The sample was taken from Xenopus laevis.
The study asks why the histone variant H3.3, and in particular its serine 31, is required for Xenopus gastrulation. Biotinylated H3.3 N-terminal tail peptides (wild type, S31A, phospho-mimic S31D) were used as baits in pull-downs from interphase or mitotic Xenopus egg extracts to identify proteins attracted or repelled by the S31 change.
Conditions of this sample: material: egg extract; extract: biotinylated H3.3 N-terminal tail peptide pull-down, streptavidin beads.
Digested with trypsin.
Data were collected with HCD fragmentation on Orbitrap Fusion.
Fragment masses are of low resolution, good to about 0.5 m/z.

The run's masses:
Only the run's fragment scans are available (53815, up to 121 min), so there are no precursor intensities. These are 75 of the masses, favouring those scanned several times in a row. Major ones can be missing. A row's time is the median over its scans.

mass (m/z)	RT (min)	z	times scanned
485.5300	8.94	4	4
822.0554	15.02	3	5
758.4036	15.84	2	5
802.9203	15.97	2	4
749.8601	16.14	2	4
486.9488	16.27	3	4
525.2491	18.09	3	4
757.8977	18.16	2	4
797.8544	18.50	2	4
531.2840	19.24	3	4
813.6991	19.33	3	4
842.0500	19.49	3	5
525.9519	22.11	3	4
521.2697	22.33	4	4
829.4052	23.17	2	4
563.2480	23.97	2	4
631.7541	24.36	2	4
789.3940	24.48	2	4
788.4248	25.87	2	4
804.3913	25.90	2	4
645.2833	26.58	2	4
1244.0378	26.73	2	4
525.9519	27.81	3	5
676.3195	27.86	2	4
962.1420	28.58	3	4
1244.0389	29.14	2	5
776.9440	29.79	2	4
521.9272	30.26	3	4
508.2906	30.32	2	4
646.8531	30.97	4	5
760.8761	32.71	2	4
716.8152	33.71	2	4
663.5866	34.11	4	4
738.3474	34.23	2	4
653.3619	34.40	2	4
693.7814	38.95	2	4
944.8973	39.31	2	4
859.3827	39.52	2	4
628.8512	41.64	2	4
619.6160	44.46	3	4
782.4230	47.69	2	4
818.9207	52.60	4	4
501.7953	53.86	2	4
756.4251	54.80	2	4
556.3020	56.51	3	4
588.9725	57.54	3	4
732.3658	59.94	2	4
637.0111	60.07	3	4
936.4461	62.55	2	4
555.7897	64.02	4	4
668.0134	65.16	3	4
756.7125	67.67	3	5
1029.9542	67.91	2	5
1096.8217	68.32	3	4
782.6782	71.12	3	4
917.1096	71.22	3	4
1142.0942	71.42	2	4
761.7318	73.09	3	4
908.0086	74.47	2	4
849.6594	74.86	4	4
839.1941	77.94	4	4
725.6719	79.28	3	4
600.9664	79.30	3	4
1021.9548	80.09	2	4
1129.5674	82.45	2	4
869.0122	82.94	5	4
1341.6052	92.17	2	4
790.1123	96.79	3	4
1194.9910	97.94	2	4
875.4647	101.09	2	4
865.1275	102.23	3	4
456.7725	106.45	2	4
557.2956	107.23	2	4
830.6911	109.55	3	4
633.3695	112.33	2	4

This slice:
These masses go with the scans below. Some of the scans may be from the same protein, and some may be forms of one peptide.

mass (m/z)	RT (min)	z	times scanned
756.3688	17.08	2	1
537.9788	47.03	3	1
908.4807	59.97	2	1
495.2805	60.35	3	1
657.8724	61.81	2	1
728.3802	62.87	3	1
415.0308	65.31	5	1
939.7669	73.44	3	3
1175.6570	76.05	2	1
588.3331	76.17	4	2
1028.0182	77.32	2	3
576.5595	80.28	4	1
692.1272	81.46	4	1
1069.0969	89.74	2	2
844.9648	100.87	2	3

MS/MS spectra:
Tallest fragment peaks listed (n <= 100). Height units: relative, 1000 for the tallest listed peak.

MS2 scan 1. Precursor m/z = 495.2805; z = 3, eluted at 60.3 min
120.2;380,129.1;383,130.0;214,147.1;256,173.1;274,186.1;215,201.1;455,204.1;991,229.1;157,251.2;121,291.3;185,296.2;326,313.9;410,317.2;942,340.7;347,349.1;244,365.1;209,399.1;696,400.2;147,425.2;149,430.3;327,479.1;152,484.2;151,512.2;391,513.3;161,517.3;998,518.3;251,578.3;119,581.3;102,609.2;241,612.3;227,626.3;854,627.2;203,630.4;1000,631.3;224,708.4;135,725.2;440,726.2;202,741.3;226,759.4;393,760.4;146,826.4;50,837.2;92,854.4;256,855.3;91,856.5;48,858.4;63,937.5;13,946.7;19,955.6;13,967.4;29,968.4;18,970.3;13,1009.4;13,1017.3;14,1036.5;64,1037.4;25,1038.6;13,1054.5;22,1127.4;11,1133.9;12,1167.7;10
Candidates:
1. FNHINVELSLLGK	0.99
Protein: Large ribosomal subunit protein uL6 (LOC108706570, A0A8J0TZY3)
Peak assignments: 147.1 -> y1, 204.1 -> y2, 317.2 -> y3, 430.3 -> y4, 517.3 -> y5, 630.4 -> y6, 759.4 -> y7, 858.4 -> y8, 399.1 -> b3, 512.2 -> b4, 626.3 -> b5, 313.9 -> b5^2, 725.2 -> b6, 854.4 -> b7, 967.4 -> b8, 1054.5 -> b9, 1167.7 -> b10, 129.1 -> y1-H2O, 186.1 -> y2-H2O, 609.2 -> b5-NH3, 1036.5 -> b9-H2O, 826.4 -> a7, 484.2 -> b8^2 or a4, 612.3 -> y11^2 or y6-H2O, 120.2 -> F immonium, 400.2 -> b3 13C, 513.3 -> b4 13C, 518.3 -> y5 13C, 627.2 -> b5 13C, 631.3 -> y6 13C, 726.2 -> b6 13C, 760.4 -> y7 13C, 855.3 -> b7 13C, 968.4 -> b8 13C

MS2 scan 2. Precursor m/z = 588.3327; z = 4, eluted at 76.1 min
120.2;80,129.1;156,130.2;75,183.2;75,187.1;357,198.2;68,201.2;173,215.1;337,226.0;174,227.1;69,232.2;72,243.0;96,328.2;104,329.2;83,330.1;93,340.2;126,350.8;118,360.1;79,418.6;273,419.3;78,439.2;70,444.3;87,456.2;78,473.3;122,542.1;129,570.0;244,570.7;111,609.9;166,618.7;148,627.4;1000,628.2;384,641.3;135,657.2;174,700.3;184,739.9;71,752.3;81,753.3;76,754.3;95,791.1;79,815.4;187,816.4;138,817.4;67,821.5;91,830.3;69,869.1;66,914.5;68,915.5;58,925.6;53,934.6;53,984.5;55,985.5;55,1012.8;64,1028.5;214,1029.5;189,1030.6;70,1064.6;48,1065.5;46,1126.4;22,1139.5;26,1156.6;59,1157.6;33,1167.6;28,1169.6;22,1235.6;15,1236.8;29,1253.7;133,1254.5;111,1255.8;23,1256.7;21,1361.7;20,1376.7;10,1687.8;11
Candidates:
1. TILSNQIVDIPQNVDINLKGR	0.99
Protein: Large ribosomal subunit protein uL6 (LOC108706570, A0A8J0TZY3)
Peak assignments: 360.1 -> y3, 473.3 -> y4, 700.3 -> y6, 350.8 -> y6^2, 815.4 -> y7, 914.5 -> y8, 1028.5 -> y9, 1156.6 -> y10, 1253.7 -> y11, 627.4 -> y11^2, 418.6 -> y11^3, 791.1 -> y14^2, 215.1 -> b2, 328.2 -> b3, 657.2 -> b6, 984.5 -> b9, 1139.5 -> y10-NH3, 752.3 -> b7-H2O, 187.1 -> a2, 1157.6 -> y10 13C, 1254.5 -> y11 13C

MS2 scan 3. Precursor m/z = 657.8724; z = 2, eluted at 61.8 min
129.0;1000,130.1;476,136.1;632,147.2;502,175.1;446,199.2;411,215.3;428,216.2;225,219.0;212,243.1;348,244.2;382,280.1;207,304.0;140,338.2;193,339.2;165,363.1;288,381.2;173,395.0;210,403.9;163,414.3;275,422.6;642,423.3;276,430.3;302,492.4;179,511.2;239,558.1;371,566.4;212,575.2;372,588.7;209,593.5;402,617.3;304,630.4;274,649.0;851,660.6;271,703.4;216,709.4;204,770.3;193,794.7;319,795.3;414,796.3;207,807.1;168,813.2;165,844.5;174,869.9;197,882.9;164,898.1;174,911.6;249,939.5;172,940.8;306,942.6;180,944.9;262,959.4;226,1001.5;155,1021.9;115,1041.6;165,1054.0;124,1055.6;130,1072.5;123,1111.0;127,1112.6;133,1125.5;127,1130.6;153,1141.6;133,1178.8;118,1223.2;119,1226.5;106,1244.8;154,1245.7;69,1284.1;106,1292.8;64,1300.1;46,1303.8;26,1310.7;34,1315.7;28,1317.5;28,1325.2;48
Candidates:
1. ELIDSVLDRVR	0.99
Protein: Tubulin alpha chain (XELAEV_18017872mg, A0A974HTA2)
Peak assignments: 175.1 -> y1, 430.3 -> y3, 844.5 -> y7, 422.6 -> y7^2, 959.4 -> y8, 1072.5 -> y9, 593.5 -> y10^2, 243.1 -> b2, 558.1 -> b5, 770.3 -> b7, 1041.6 -> b9, 942.6 -> y8-NH3, 1055.6 -> y9-NH3, 338.2 -> b3-H2O, 215.3 -> a2, 649.0 -> prec-H2O^2

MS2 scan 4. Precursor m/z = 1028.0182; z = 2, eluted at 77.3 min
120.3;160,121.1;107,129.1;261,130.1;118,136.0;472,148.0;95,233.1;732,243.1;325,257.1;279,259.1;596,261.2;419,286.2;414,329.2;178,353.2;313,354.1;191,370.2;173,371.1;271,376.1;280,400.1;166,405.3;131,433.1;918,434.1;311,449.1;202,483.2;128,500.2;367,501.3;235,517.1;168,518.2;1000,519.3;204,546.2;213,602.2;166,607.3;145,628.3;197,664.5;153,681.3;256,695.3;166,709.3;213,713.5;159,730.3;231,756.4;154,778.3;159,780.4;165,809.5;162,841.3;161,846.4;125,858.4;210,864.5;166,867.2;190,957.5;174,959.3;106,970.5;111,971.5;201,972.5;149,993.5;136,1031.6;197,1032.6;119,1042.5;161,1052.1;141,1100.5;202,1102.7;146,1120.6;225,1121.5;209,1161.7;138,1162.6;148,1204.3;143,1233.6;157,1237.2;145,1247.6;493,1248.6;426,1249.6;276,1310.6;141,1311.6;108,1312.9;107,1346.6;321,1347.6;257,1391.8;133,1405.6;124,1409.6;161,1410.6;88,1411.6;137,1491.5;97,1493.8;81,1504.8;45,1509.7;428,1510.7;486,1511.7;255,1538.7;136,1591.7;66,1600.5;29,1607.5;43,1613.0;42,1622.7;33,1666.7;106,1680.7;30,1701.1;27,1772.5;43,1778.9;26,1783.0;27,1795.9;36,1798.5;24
Candidates:
1. FLDGIYVSEKGTVQQLEE	0.99
Protein: Large ribosomal subunit protein uL6 (LOC108706570, A0A8J0TZY3)
Peak assignments: 148.0 -> y1, 518.2 -> y4, 846.4 -> y7, 1031.6 -> y9, 1247.6 -> y11, 1346.6 -> y12, 1509.7 -> y13, 1622.7 -> y14, 261.2 -> b2, 376.1 -> b3, 433.1 -> b4, 546.2 -> b5, 709.3 -> b6, 1310.6 -> b12, 1409.6 -> b13, 1778.9 -> b16, 259.1 -> y2-H2O, 500.2 -> y4-H2O, 628.3 -> y5-H2O, 243.1 -> b2-H2O, 233.1 -> a2, 681.3 -> a6, 780.4 -> a7, 136.0 -> Y immonium, 434.1 -> b4 13C, 519.3 -> y4 13C, 1032.6 -> y9 13C, 1248.6 -> y11 13C, 1311.6 -> b12 13C, 1347.6 -> y12 13C, 1410.6 -> b13 13C, 1510.7 -> y13 13C

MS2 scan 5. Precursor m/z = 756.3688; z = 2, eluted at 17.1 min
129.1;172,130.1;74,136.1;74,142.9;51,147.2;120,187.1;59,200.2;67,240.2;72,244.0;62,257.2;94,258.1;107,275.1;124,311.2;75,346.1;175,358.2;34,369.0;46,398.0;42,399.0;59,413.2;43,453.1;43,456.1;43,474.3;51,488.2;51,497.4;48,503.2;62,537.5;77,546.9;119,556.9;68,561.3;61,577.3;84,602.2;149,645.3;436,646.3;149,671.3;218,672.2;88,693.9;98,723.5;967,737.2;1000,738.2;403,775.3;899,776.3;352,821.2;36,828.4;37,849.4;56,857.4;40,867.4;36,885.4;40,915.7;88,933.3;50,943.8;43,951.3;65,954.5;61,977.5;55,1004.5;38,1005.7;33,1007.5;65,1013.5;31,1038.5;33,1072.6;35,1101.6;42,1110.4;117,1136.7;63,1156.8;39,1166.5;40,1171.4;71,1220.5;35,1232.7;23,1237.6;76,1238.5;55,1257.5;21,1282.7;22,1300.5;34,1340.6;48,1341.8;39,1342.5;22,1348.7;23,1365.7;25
Candidates:
1. MRSGVAC[Dioxidation]TLSQAQK	0.85
Protein: Large ribosomal subunit protein uL6 (LOC108706570, A0A8J0TZY3)
Peak assignments: 147.2 -> y1, 275.1 -> y2, 346.1 -> y3, 474.3 -> y4, 561.3 -> y5, 775.3 -> y7, 602.2 -> b6, 737.2 -> b7, 951.3 -> b9, 1038.5 -> b10, 1166.5 -> b11, 1237.6 -> b12, 1365.7 -> b13, 129.1 -> y1-H2O, 257.2 -> y2-H2O, 258.1 -> y2-NH3, 358.2 -> b3-NH3, 821.2 -> b8-NH3, 933.3 -> b9-H2O, 1220.5 -> b12-NH3, 503.2 -> a5, 738.2 -> b7 13C, 776.3 -> y7 13C, 1238.5 -> b12 13C

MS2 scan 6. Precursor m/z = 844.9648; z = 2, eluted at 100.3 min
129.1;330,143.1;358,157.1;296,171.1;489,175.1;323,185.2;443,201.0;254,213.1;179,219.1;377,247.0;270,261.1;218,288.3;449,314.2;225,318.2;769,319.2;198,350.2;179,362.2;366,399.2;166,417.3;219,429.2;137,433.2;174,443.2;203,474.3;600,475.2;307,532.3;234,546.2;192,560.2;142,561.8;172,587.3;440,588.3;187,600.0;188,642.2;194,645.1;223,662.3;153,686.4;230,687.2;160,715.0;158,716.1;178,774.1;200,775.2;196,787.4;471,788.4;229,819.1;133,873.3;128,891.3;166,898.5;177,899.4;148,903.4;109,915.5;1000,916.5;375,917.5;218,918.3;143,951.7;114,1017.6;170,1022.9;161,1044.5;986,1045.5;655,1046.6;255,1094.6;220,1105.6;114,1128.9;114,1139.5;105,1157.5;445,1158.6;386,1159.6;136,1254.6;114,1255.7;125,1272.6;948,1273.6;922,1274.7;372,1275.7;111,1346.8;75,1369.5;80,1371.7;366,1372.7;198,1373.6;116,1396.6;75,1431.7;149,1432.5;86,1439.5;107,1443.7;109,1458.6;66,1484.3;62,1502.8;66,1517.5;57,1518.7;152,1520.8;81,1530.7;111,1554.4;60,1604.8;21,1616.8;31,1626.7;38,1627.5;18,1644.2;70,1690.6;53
Candidates:
1. AVFVDLEQTVIGEIR	0.99
Protein: Tubulin alpha chain (XELAEV_18017872mg, A0A974HTA2)
Peak assignments: 175.1 -> y1, 288.3 -> y2, 474.3 -> y4, 587.3 -> y5, 686.4 -> y6, 787.4 -> y7, 915.5 -> y8, 1044.5 -> y9, 1157.5 -> y10, 1272.6 -> y11, 1371.7 -> y12, 1518.7 -> y13, 171.1 -> b2, 318.2 -> b3, 532.3 -> b5, 157.1 -> y1-H2O, 898.5 -> y8-NH3, 143.1 -> a2, 399.2 -> b4-H2O or y3-H2O, 417.3 -> y3 or b4, 1254.6 -> b12-H2O or y11-H2O, 588.3 -> y5 13C, 788.4 -> y7 13C, 916.5 -> y8 13C, 1045.5 -> y9 13C, 1158.6 -> y10 13C, 1273.6 -> y11 13C, 1372.7 -> y12 13C

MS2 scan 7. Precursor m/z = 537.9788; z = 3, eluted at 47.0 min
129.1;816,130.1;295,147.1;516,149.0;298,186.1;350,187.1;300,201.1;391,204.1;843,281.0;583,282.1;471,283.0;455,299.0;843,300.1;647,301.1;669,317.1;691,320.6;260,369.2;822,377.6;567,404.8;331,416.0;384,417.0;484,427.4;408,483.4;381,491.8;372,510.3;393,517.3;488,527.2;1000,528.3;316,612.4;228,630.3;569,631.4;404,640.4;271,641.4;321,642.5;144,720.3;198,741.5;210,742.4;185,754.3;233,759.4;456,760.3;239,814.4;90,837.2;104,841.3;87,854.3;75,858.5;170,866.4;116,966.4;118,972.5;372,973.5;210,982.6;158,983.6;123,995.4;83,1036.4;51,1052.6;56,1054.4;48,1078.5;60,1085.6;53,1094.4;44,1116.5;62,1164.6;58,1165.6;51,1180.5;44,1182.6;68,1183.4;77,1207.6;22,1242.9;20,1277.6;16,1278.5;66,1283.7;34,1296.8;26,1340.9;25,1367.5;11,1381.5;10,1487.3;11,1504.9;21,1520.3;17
Relative to scan 1, the neutral mass is about 128.09 Da heavier. Shared peaks include scan 1's y1, y2, y3, y5, y6, y7 and y8. Moved by the same mass, divided by the ion's charge: scan 1's b3 to 527.2 (b4 here), b4 to 640.4 (b5 here), b5 to 754.3 (b6 here), b5^2 to 377.6 (b6^2 here), b7 to 982.6 (b8 here).
Candidates:
1. KFNHINVELSLLGK	0.99
Protein: Large ribosomal subunit protein uL6 (LOC108706570, A0A8J0TZY3)
Peak assignments: 147.1 -> y1, 204.1 -> y2, 317.1 -> y3, 517.3 -> y5, 630.3 -> y6, 759.4 -> y7, 858.5 -> y8, 972.5 -> y9, 1085.6 -> y10, 527.2 -> b4, 640.4 -> b5, 320.6 -> b5^2, 754.3 -> b6, 377.6 -> b6^2, 427.4 -> b7^2, 982.6 -> b8, 491.8 -> b8^2, 1182.6 -> b10, 129.1 -> y1-H2O, 186.1 -> y2-H2O, 741.5 -> y7-H2O, 1078.5 -> b9-NH3, 1164.6 -> b10-H2O, 1277.6 -> b11-H2O, 528.3 -> b4 13C, 760.3 -> y7 13C, 973.5 -> y9 13C, 983.6 -> b8 13C, 1165.6 -> b10-H2O 13C

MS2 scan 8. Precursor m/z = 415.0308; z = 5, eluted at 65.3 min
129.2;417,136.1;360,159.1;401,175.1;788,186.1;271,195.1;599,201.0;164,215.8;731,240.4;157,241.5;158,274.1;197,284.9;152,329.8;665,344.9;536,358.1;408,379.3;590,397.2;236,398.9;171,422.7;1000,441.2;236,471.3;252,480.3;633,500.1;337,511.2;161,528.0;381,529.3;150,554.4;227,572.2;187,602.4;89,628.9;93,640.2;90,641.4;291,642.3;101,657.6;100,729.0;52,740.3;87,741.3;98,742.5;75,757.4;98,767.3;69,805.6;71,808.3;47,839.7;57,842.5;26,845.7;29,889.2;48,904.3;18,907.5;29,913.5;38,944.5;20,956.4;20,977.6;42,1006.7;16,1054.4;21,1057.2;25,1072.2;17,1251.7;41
Candidates:
1. GHYTIGKELIDSVLDRVR	0.99
Protein: Tubulin alpha chain (XELAEV_18017872mg, A0A974HTA2)
Peak assignments: 175.1 -> y1, 274.1 -> y2, 215.8 -> y3^2, 329.8 -> y5^2, 422.7 -> y7^2, 480.3 -> y8^2, 195.1 -> b2, 358.1 -> b3, 500.1 -> b9^2, 741.3 -> y13-H2O^2, 441.2 -> b4-H2O, 740.3 -> b7-NH3, 379.3 -> b7^2 or y6^2, 572.2 -> b5 or y15^3, 657.6 -> y11^2 or b12^2, 757.4 -> b7 or y6, 136.1 -> Y immonium

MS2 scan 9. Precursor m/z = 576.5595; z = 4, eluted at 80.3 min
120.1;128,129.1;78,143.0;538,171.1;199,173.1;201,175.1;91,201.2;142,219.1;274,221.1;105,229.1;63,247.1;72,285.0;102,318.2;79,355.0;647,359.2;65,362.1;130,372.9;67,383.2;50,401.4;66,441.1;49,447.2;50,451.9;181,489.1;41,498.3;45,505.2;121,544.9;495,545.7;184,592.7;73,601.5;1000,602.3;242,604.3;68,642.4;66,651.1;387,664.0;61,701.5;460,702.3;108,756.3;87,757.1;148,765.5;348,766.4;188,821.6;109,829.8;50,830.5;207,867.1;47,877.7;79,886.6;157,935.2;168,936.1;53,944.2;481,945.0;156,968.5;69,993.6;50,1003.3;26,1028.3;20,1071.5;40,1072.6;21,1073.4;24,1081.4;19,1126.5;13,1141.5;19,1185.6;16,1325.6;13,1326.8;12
Against scan 6, the neutral mass is about 614.29 Da heavier. The peaks in common include scan 6's b2, b3 and y1.
Candidates:
1. AVFVDLEQTVIGEIRTGHYR	0.99
Protein: a variant or close relative of Tubulin alpha chain (XELAEV_18017872mg, A0A974HTA2)
Peak assignments: 175.1 -> y1, 544.9 -> y9^2, 601.5 -> y10^2, 401.4 -> y10^3, 651.1 -> y11^2, 765.5 -> y13^2, 944.2 -> y16^2, 993.6 -> y17^2, 171.1 -> b2, 318.2 -> b3, 1003.3 -> b9, 1071.5 -> y9-NH3, 935.2 -> y16-H2O^2, 143.0 -> a2, 451.9 -> y7^2 or b8^2, 701.5 -> y12^2 or b13^2, 756.3 -> b7-H2O or y13-H2O^2, 886.6 -> y15^2 or b16^2, 120.1 -> F immonium, 1072.6 -> y9-NH3 13C

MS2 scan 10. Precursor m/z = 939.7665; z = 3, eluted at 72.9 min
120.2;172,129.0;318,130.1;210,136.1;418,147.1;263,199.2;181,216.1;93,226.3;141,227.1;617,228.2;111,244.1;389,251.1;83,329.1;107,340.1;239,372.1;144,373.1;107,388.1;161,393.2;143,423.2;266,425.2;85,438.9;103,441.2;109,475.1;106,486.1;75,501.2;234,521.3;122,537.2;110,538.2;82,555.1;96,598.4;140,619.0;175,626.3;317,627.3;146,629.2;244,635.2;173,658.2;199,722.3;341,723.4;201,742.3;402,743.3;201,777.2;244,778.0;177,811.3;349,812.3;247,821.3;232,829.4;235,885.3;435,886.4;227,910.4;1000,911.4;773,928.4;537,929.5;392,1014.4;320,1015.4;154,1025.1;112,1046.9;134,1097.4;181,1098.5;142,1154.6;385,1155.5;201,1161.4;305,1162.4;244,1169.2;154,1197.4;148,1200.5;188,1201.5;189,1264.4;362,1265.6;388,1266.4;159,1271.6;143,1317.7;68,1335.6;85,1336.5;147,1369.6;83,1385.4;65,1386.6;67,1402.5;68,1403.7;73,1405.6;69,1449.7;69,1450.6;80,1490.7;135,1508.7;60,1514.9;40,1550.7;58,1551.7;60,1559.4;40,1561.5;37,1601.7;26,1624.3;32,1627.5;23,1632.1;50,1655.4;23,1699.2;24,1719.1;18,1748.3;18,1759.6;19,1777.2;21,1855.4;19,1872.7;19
Candidates:
1. AYHEQLSVPEITNACFEYSNQM[Oxidation]VK	0.99
Protein: Tubulin alpha chain (XELAEV_18017872mg, A0A974HTA2)
Peak assignments: 147.1 -> y1, 393.2 -> y3, 521.3 -> y4, 635.2 -> y5, 722.3 -> y6, 885.3 -> y7, 1014.4 -> y8, 1161.4 -> y9, 1264.4 -> y10, 1335.6 -> y11, 1449.7 -> y12, 1550.7 -> y13, 372.1 -> b3, 501.2 -> b4, 251.1 -> b4^2, 629.2 -> b5, 742.3 -> b6, 829.4 -> b7, 928.4 -> b8, 1154.6 -> b10, 777.2 -> b14^2, 1336.5 -> b23^2, 129.0 -> y1-H2O, 811.3 -> b7-H2O, 910.4 -> b8-H2O, 120.2 -> F immonium, 136.1 -> Y immonium, 723.4 -> y6 13C, 743.3 -> b6 13C, 886.4 -> y7 13C, 929.5 -> b8 13C, 1015.4 -> y8 13C, 1155.5 -> b10 13C, 1162.4 -> y9 13C, 1551.7 -> y13 13C

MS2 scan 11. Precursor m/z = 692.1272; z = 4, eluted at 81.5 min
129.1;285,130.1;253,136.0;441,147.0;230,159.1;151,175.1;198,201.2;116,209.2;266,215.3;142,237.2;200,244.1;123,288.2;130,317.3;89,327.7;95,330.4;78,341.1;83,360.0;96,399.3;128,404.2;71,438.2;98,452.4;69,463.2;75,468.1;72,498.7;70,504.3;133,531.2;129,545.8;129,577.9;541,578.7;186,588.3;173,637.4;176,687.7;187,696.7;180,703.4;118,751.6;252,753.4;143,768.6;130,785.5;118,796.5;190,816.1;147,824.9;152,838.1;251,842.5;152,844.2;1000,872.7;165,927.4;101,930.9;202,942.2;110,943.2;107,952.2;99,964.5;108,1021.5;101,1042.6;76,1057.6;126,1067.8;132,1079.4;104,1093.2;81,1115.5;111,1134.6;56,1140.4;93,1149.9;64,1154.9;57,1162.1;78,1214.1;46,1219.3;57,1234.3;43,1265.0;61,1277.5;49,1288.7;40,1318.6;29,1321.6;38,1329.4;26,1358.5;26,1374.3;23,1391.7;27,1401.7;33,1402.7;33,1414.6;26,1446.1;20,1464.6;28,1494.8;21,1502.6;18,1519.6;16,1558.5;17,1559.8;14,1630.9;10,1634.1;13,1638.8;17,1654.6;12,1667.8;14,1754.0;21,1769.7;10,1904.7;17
Candidates:
1. HVPRAVFVDLEQTVIGEIRNGPYR	0.99
Protein: Tubulin alpha chain (XELAEV_18017872mg, A0A974HTA2)
Peak assignments: 175.1 -> y1, 438.2 -> y7^2, 637.4 -> y11^2, 930.9 -> y16^2, 1265.0 -> y22^2, 237.2 -> b2, 404.2 -> b7^2, 1021.5 -> b9, 1134.6 -> b10, 1391.7 -> b12, 696.7 -> b12^2, 796.5 -> b14^2, 209.2 -> a2, 844.2 -> b15-H2O^2 or y22^3, 872.7 -> b16-H2O^2 or y15^2, 136.0 -> Y immonium

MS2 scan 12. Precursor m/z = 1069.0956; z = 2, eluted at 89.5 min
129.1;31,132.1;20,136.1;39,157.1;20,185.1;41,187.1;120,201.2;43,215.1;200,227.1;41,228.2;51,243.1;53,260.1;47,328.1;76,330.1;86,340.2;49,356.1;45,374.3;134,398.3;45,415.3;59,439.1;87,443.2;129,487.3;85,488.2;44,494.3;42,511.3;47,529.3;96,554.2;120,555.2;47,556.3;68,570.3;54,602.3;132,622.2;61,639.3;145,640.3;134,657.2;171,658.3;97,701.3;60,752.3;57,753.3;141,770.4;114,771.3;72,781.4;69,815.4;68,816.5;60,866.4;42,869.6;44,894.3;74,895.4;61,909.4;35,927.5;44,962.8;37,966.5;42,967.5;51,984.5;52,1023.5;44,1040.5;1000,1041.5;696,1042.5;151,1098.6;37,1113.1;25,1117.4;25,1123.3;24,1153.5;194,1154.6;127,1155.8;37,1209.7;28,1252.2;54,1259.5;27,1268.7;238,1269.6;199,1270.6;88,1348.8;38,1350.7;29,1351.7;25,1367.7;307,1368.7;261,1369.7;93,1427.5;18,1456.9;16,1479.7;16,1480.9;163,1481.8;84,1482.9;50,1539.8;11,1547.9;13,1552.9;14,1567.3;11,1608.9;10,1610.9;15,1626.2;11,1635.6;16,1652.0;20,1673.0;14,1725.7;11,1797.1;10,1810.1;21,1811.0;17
Relative to scan 2, the neutral mass is about 213.13 Da lighter. The peaks in common include scan 2's b2, b3, b6 and b9. Moved by the same mass: scan 2's y4 to 260.1 (y2 here), y6 to 487.3 (y4 here), y7 to 602.3 (y5 here), y8 to 701.3 (y6 here), y9 to 815.4 (y7 here).
Candidates:
1. TILSNQIVDIPQNVDINLK	0.99
Protein: Large ribosomal subunit protein uL6 (LOC108706570, A0A8J0TZY3)
Peak assignments: 260.1 -> y2, 374.3 -> y3, 487.3 -> y4, 602.3 -> y5, 701.3 -> y6, 815.4 -> y7, 1040.5 -> y9, 1153.5 -> y10, 1268.7 -> y11, 1367.7 -> y12, 1480.9 -> y13, 1608.9 -> y14, 1810.1 -> y16, 215.1 -> b2, 328.1 -> b3, 415.3 -> b4, 529.3 -> b5, 657.2 -> b6, 770.4 -> b7, 869.6 -> b8, 984.5 -> b9, 129.1 -> y1-H2O, 243.1 -> y2-NH3, 356.1 -> y3-H2O, 1023.5 -> y9-NH3, 1350.7 -> y12-NH3, 511.3 -> b5-H2O, 639.3 -> b6-H2O, 752.3 -> b7-H2O, 753.3 -> b7-NH3, 966.5 -> b9-H2O, 967.5 -> b9-NH3, 187.1 -> a2, 658.3 -> b6 13C, 771.3 -> b7 13C, 1041.5 -> y9 13C, 1154.6 -> y10 13C, 1269.6 -> y11 13C, 1351.7 -> y12-NH3 13C, 1368.7 -> y12 13C, 1481.8 -> y13 13C, 1811.0 -> y16 13C

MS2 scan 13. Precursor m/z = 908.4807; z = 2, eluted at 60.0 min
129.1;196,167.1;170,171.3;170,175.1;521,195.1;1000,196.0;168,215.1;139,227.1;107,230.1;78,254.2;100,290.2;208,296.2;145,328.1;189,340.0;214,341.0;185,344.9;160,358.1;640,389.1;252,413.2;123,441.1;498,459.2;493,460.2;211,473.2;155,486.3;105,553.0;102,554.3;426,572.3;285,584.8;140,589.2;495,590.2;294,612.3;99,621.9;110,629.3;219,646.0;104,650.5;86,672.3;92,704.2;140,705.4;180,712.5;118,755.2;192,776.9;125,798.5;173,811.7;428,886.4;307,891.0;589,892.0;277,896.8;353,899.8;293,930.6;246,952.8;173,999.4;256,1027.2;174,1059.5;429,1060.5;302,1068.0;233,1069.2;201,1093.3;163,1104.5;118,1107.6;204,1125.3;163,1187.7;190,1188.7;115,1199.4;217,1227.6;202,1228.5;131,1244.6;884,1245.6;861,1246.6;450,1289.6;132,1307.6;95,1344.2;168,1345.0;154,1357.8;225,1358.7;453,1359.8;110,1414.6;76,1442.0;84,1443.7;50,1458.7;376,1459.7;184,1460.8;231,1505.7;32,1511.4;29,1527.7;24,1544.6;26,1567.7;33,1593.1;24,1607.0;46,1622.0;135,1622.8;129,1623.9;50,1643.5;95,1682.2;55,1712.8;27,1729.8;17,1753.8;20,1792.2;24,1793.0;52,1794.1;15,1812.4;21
Compared with scan 8, this peptide measures about 255.17 Da lighter. The peaks in common include scan 8's b2, b3 and y1.
Candidates:
1. GHYTIGKELIDSVLDR	0.99
Protein: Tubulin alpha chain (XELAEV_18017872mg, A0A974HTA2)
Peak assignments: 175.1 -> y1, 290.2 -> y2, 589.2 -> y5, 704.2 -> y6, 930.6 -> y8, 1059.5 -> y9, 1187.7 -> y10, 1244.6 -> y11, 1357.8 -> y12, 1458.7 -> y13, 811.7 -> y14^2, 195.1 -> b2, 358.1 -> b3, 459.2 -> b4, 629.3 -> b6, 886.4 -> b8, 999.4 -> b9, 1227.6 -> b11, 340.0 -> b3-H2O, 441.1 -> b4-H2O, 554.3 -> b5-H2O, 612.3 -> b6-NH3, 167.1 -> a2, 572.3 -> b5 or y5-NH3, 460.2 -> b4 13C, 1060.5 -> y9 13C, 1188.7 -> y10 13C, 1228.5 -> b11 13C, 1245.6 -> y11 13C, 1459.7 -> y13 13C

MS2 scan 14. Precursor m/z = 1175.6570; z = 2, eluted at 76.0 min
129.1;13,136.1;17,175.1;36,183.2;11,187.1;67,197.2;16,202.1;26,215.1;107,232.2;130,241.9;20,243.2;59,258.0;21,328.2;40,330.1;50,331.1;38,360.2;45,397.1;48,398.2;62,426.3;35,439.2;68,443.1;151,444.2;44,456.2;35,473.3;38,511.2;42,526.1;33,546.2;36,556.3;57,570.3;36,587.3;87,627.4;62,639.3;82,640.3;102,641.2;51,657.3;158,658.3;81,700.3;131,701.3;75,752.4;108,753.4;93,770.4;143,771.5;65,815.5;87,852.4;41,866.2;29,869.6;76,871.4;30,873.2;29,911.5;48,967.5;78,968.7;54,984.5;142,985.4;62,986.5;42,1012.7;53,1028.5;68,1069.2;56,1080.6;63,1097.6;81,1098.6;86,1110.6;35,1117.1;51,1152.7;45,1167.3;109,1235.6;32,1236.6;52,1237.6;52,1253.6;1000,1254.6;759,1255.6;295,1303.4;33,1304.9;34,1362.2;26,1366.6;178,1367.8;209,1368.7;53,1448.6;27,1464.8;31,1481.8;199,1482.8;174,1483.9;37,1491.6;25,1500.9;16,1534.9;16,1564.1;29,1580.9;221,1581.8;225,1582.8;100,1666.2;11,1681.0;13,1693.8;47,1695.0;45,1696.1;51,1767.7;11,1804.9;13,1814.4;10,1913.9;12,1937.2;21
The same neutral mass as scan 2, at another charge and at about the same time. Shared peaks include that scan's b9, y3, y4, y6, y7, y9, y11 and y11^2.
Candidates:
1. TILSNQIVDIPQNVDINLKGR	0.99
Protein: Large ribosomal subunit protein uL6 (LOC108706570, A0A8J0TZY3)
Peak assignments: 175.1 -> y1, 232.2 -> y2, 360.2 -> y3, 473.3 -> y4, 587.3 -> y5, 700.3 -> y6, 815.5 -> y7, 1028.5 -> y9, 1253.6 -> y11, 627.4 -> y11^2, 1366.6 -> y12, 1481.8 -> y13, 1580.9 -> y14, 1693.8 -> y15, 911.5 -> y16^2, 215.1 -> b2, 328.2 -> b3, 657.3 -> b6, 770.4 -> b7, 869.6 -> b8, 984.5 -> b9, 1097.6 -> b10, 456.2 -> y4-NH3, 570.3 -> y5-NH3, 1235.6 -> y11-H2O, 1236.6 -> y11-NH3, 1464.8 -> y13-NH3, 1804.9 -> y16-NH3, 197.2 -> b2-H2O, 397.1 -> b4-H2O, 398.2 -> b4-NH3, 511.2 -> b5-H2O, 639.3 -> b6-H2O, 640.3 -> b6-NH3, 752.4 -> b7-H2O, 852.4 -> b8-NH3, 967.5 -> b9-NH3, 1080.6 -> b10-NH3, 187.1 -> a2, 641.2 -> b6-NH3 13C, 658.3 -> b6 13C, 701.3 -> y6 13C, 771.5 -> b7 13C, 985.4 -> b9 13C, 1254.6 -> y11 13C, 1482.8 -> y13 13C, 1581.8 -> y14 13C, 1695.0 -> y15 13C

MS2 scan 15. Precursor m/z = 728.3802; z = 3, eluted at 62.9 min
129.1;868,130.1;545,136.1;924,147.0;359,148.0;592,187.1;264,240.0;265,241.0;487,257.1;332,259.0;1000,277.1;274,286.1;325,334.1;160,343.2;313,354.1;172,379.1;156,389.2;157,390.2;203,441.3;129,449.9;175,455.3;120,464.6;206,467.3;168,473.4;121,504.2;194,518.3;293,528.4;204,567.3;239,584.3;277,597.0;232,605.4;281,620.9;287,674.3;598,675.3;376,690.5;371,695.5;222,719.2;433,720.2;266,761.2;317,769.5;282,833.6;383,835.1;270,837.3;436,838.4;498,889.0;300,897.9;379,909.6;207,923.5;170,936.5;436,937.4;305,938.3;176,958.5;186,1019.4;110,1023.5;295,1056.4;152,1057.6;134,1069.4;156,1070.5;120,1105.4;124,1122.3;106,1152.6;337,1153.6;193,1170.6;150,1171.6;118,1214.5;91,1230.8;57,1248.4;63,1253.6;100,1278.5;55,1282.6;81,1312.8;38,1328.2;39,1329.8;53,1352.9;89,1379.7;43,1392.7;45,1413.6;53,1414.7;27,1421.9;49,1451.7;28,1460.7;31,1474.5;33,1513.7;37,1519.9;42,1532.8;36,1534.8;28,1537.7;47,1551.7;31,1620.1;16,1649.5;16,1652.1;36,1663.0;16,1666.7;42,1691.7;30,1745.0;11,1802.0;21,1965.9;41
Compared with scan 4, this peptide measures about 128.10 Da heavier. Recurring here: that scan's y1 and y4. Moved by the same mass: that scan's b2 to 389.2 (b3 here), b3 to 504.2 (b4 here), b6 to 837.3 (b7 here), b13 to 1537.7 (b14 here).
Candidates:
1. KFLDGIYVSEKGTVQQLEE	0.99
Protein: Large ribosomal subunit protein uL6 (LOC108706570, A0A8J0TZY3)
Peak assignments: 148.0 -> y1, 277.1 -> y2, 390.2 -> y3, 518.3 -> y4, 897.9 -> y16^2, 389.2 -> b3, 504.2 -> b4, 837.3 -> b7, 936.5 -> b8, 1023.5 -> b9, 1152.6 -> b10, 1537.7 -> b14, 769.5 -> b14^2, 833.6 -> b15^2, 1519.9 -> b14-H2O, 259.0 -> y2-H2O or b2-NH3, 674.3 -> b6 or y12^2, 136.1 -> Y immonium, 937.4 -> b8 13C, 1153.6 -> b10 13C

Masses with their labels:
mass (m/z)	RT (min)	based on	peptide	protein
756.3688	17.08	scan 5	MRSGVAC[Dioxidation]TLSQAQK	Large ribosomal subunit protein uL6 (A0A8J0TZY3)
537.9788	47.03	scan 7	KFNHINVELSLLGK	Large ribosomal subunit protein uL6 (A0A8J0TZY3)
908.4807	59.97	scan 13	GHYTIGKELIDSVLDR	Tubulin alpha chain (A0A974HTA2)
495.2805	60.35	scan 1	FNHINVELSLLGK	Large ribosomal subunit protein uL6 (A0A8J0TZY3)
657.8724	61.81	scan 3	ELIDSVLDRVR	Tubulin alpha chain (A0A974HTA2)
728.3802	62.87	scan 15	KFLDGIYVSEKGTVQQLEE	Large ribosomal subunit protein uL6 (A0A8J0TZY3)
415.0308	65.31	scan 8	GHYTIGKELIDSVLDRVR	Tubulin alpha chain (A0A974HTA2)
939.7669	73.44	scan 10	AYHEQLSVPEITNACFEYSNQM[Oxidation]VK	Tubulin alpha chain (A0A974HTA2)
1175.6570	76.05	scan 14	TILSNQIVDIPQNVDINLKGR	Large ribosomal subunit protein uL6 (A0A8J0TZY3)
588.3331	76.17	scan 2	TILSNQIVDIPQNVDINLKGR	Large ribosomal subunit protein uL6 (A0A8J0TZY3)
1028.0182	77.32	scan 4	FLDGIYVSEKGTVQQLEE	Large ribosomal subunit protein uL6 (A0A8J0TZY3)
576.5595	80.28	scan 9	AVFVDLEQTVIGEIRTGHYR	a variant or close relative of Tubulin alpha chain (A0A974HTA2)
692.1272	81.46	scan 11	HVPRAVFVDLEQTVIGEIRNGPYR	Tubulin alpha chain (A0A974HTA2)
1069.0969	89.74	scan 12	TILSNQIVDIPQNVDINLK	Large ribosomal subunit protein uL6 (A0A8J0TZY3)
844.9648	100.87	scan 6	AVFVDLEQTVIGEIR	Tubulin alpha chain (A0A974HTA2)

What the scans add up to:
- Scans 1, 2, 4, 5, 7, 12, 14 and 15: 7 peptides of Large ribosomal subunit protein uL6 (LOC108706570, A0A8J0TZY3). These scans cover residues 3-23, 37-50, 128-141 and 174-192 of its 192 residues.
- Scans 3, 6, 8, 9, 10, 11 and 13: 7 peptides of Tubulin alpha chain (XELAEV_18017872mg, A0A974HTA2) or of its close relatives.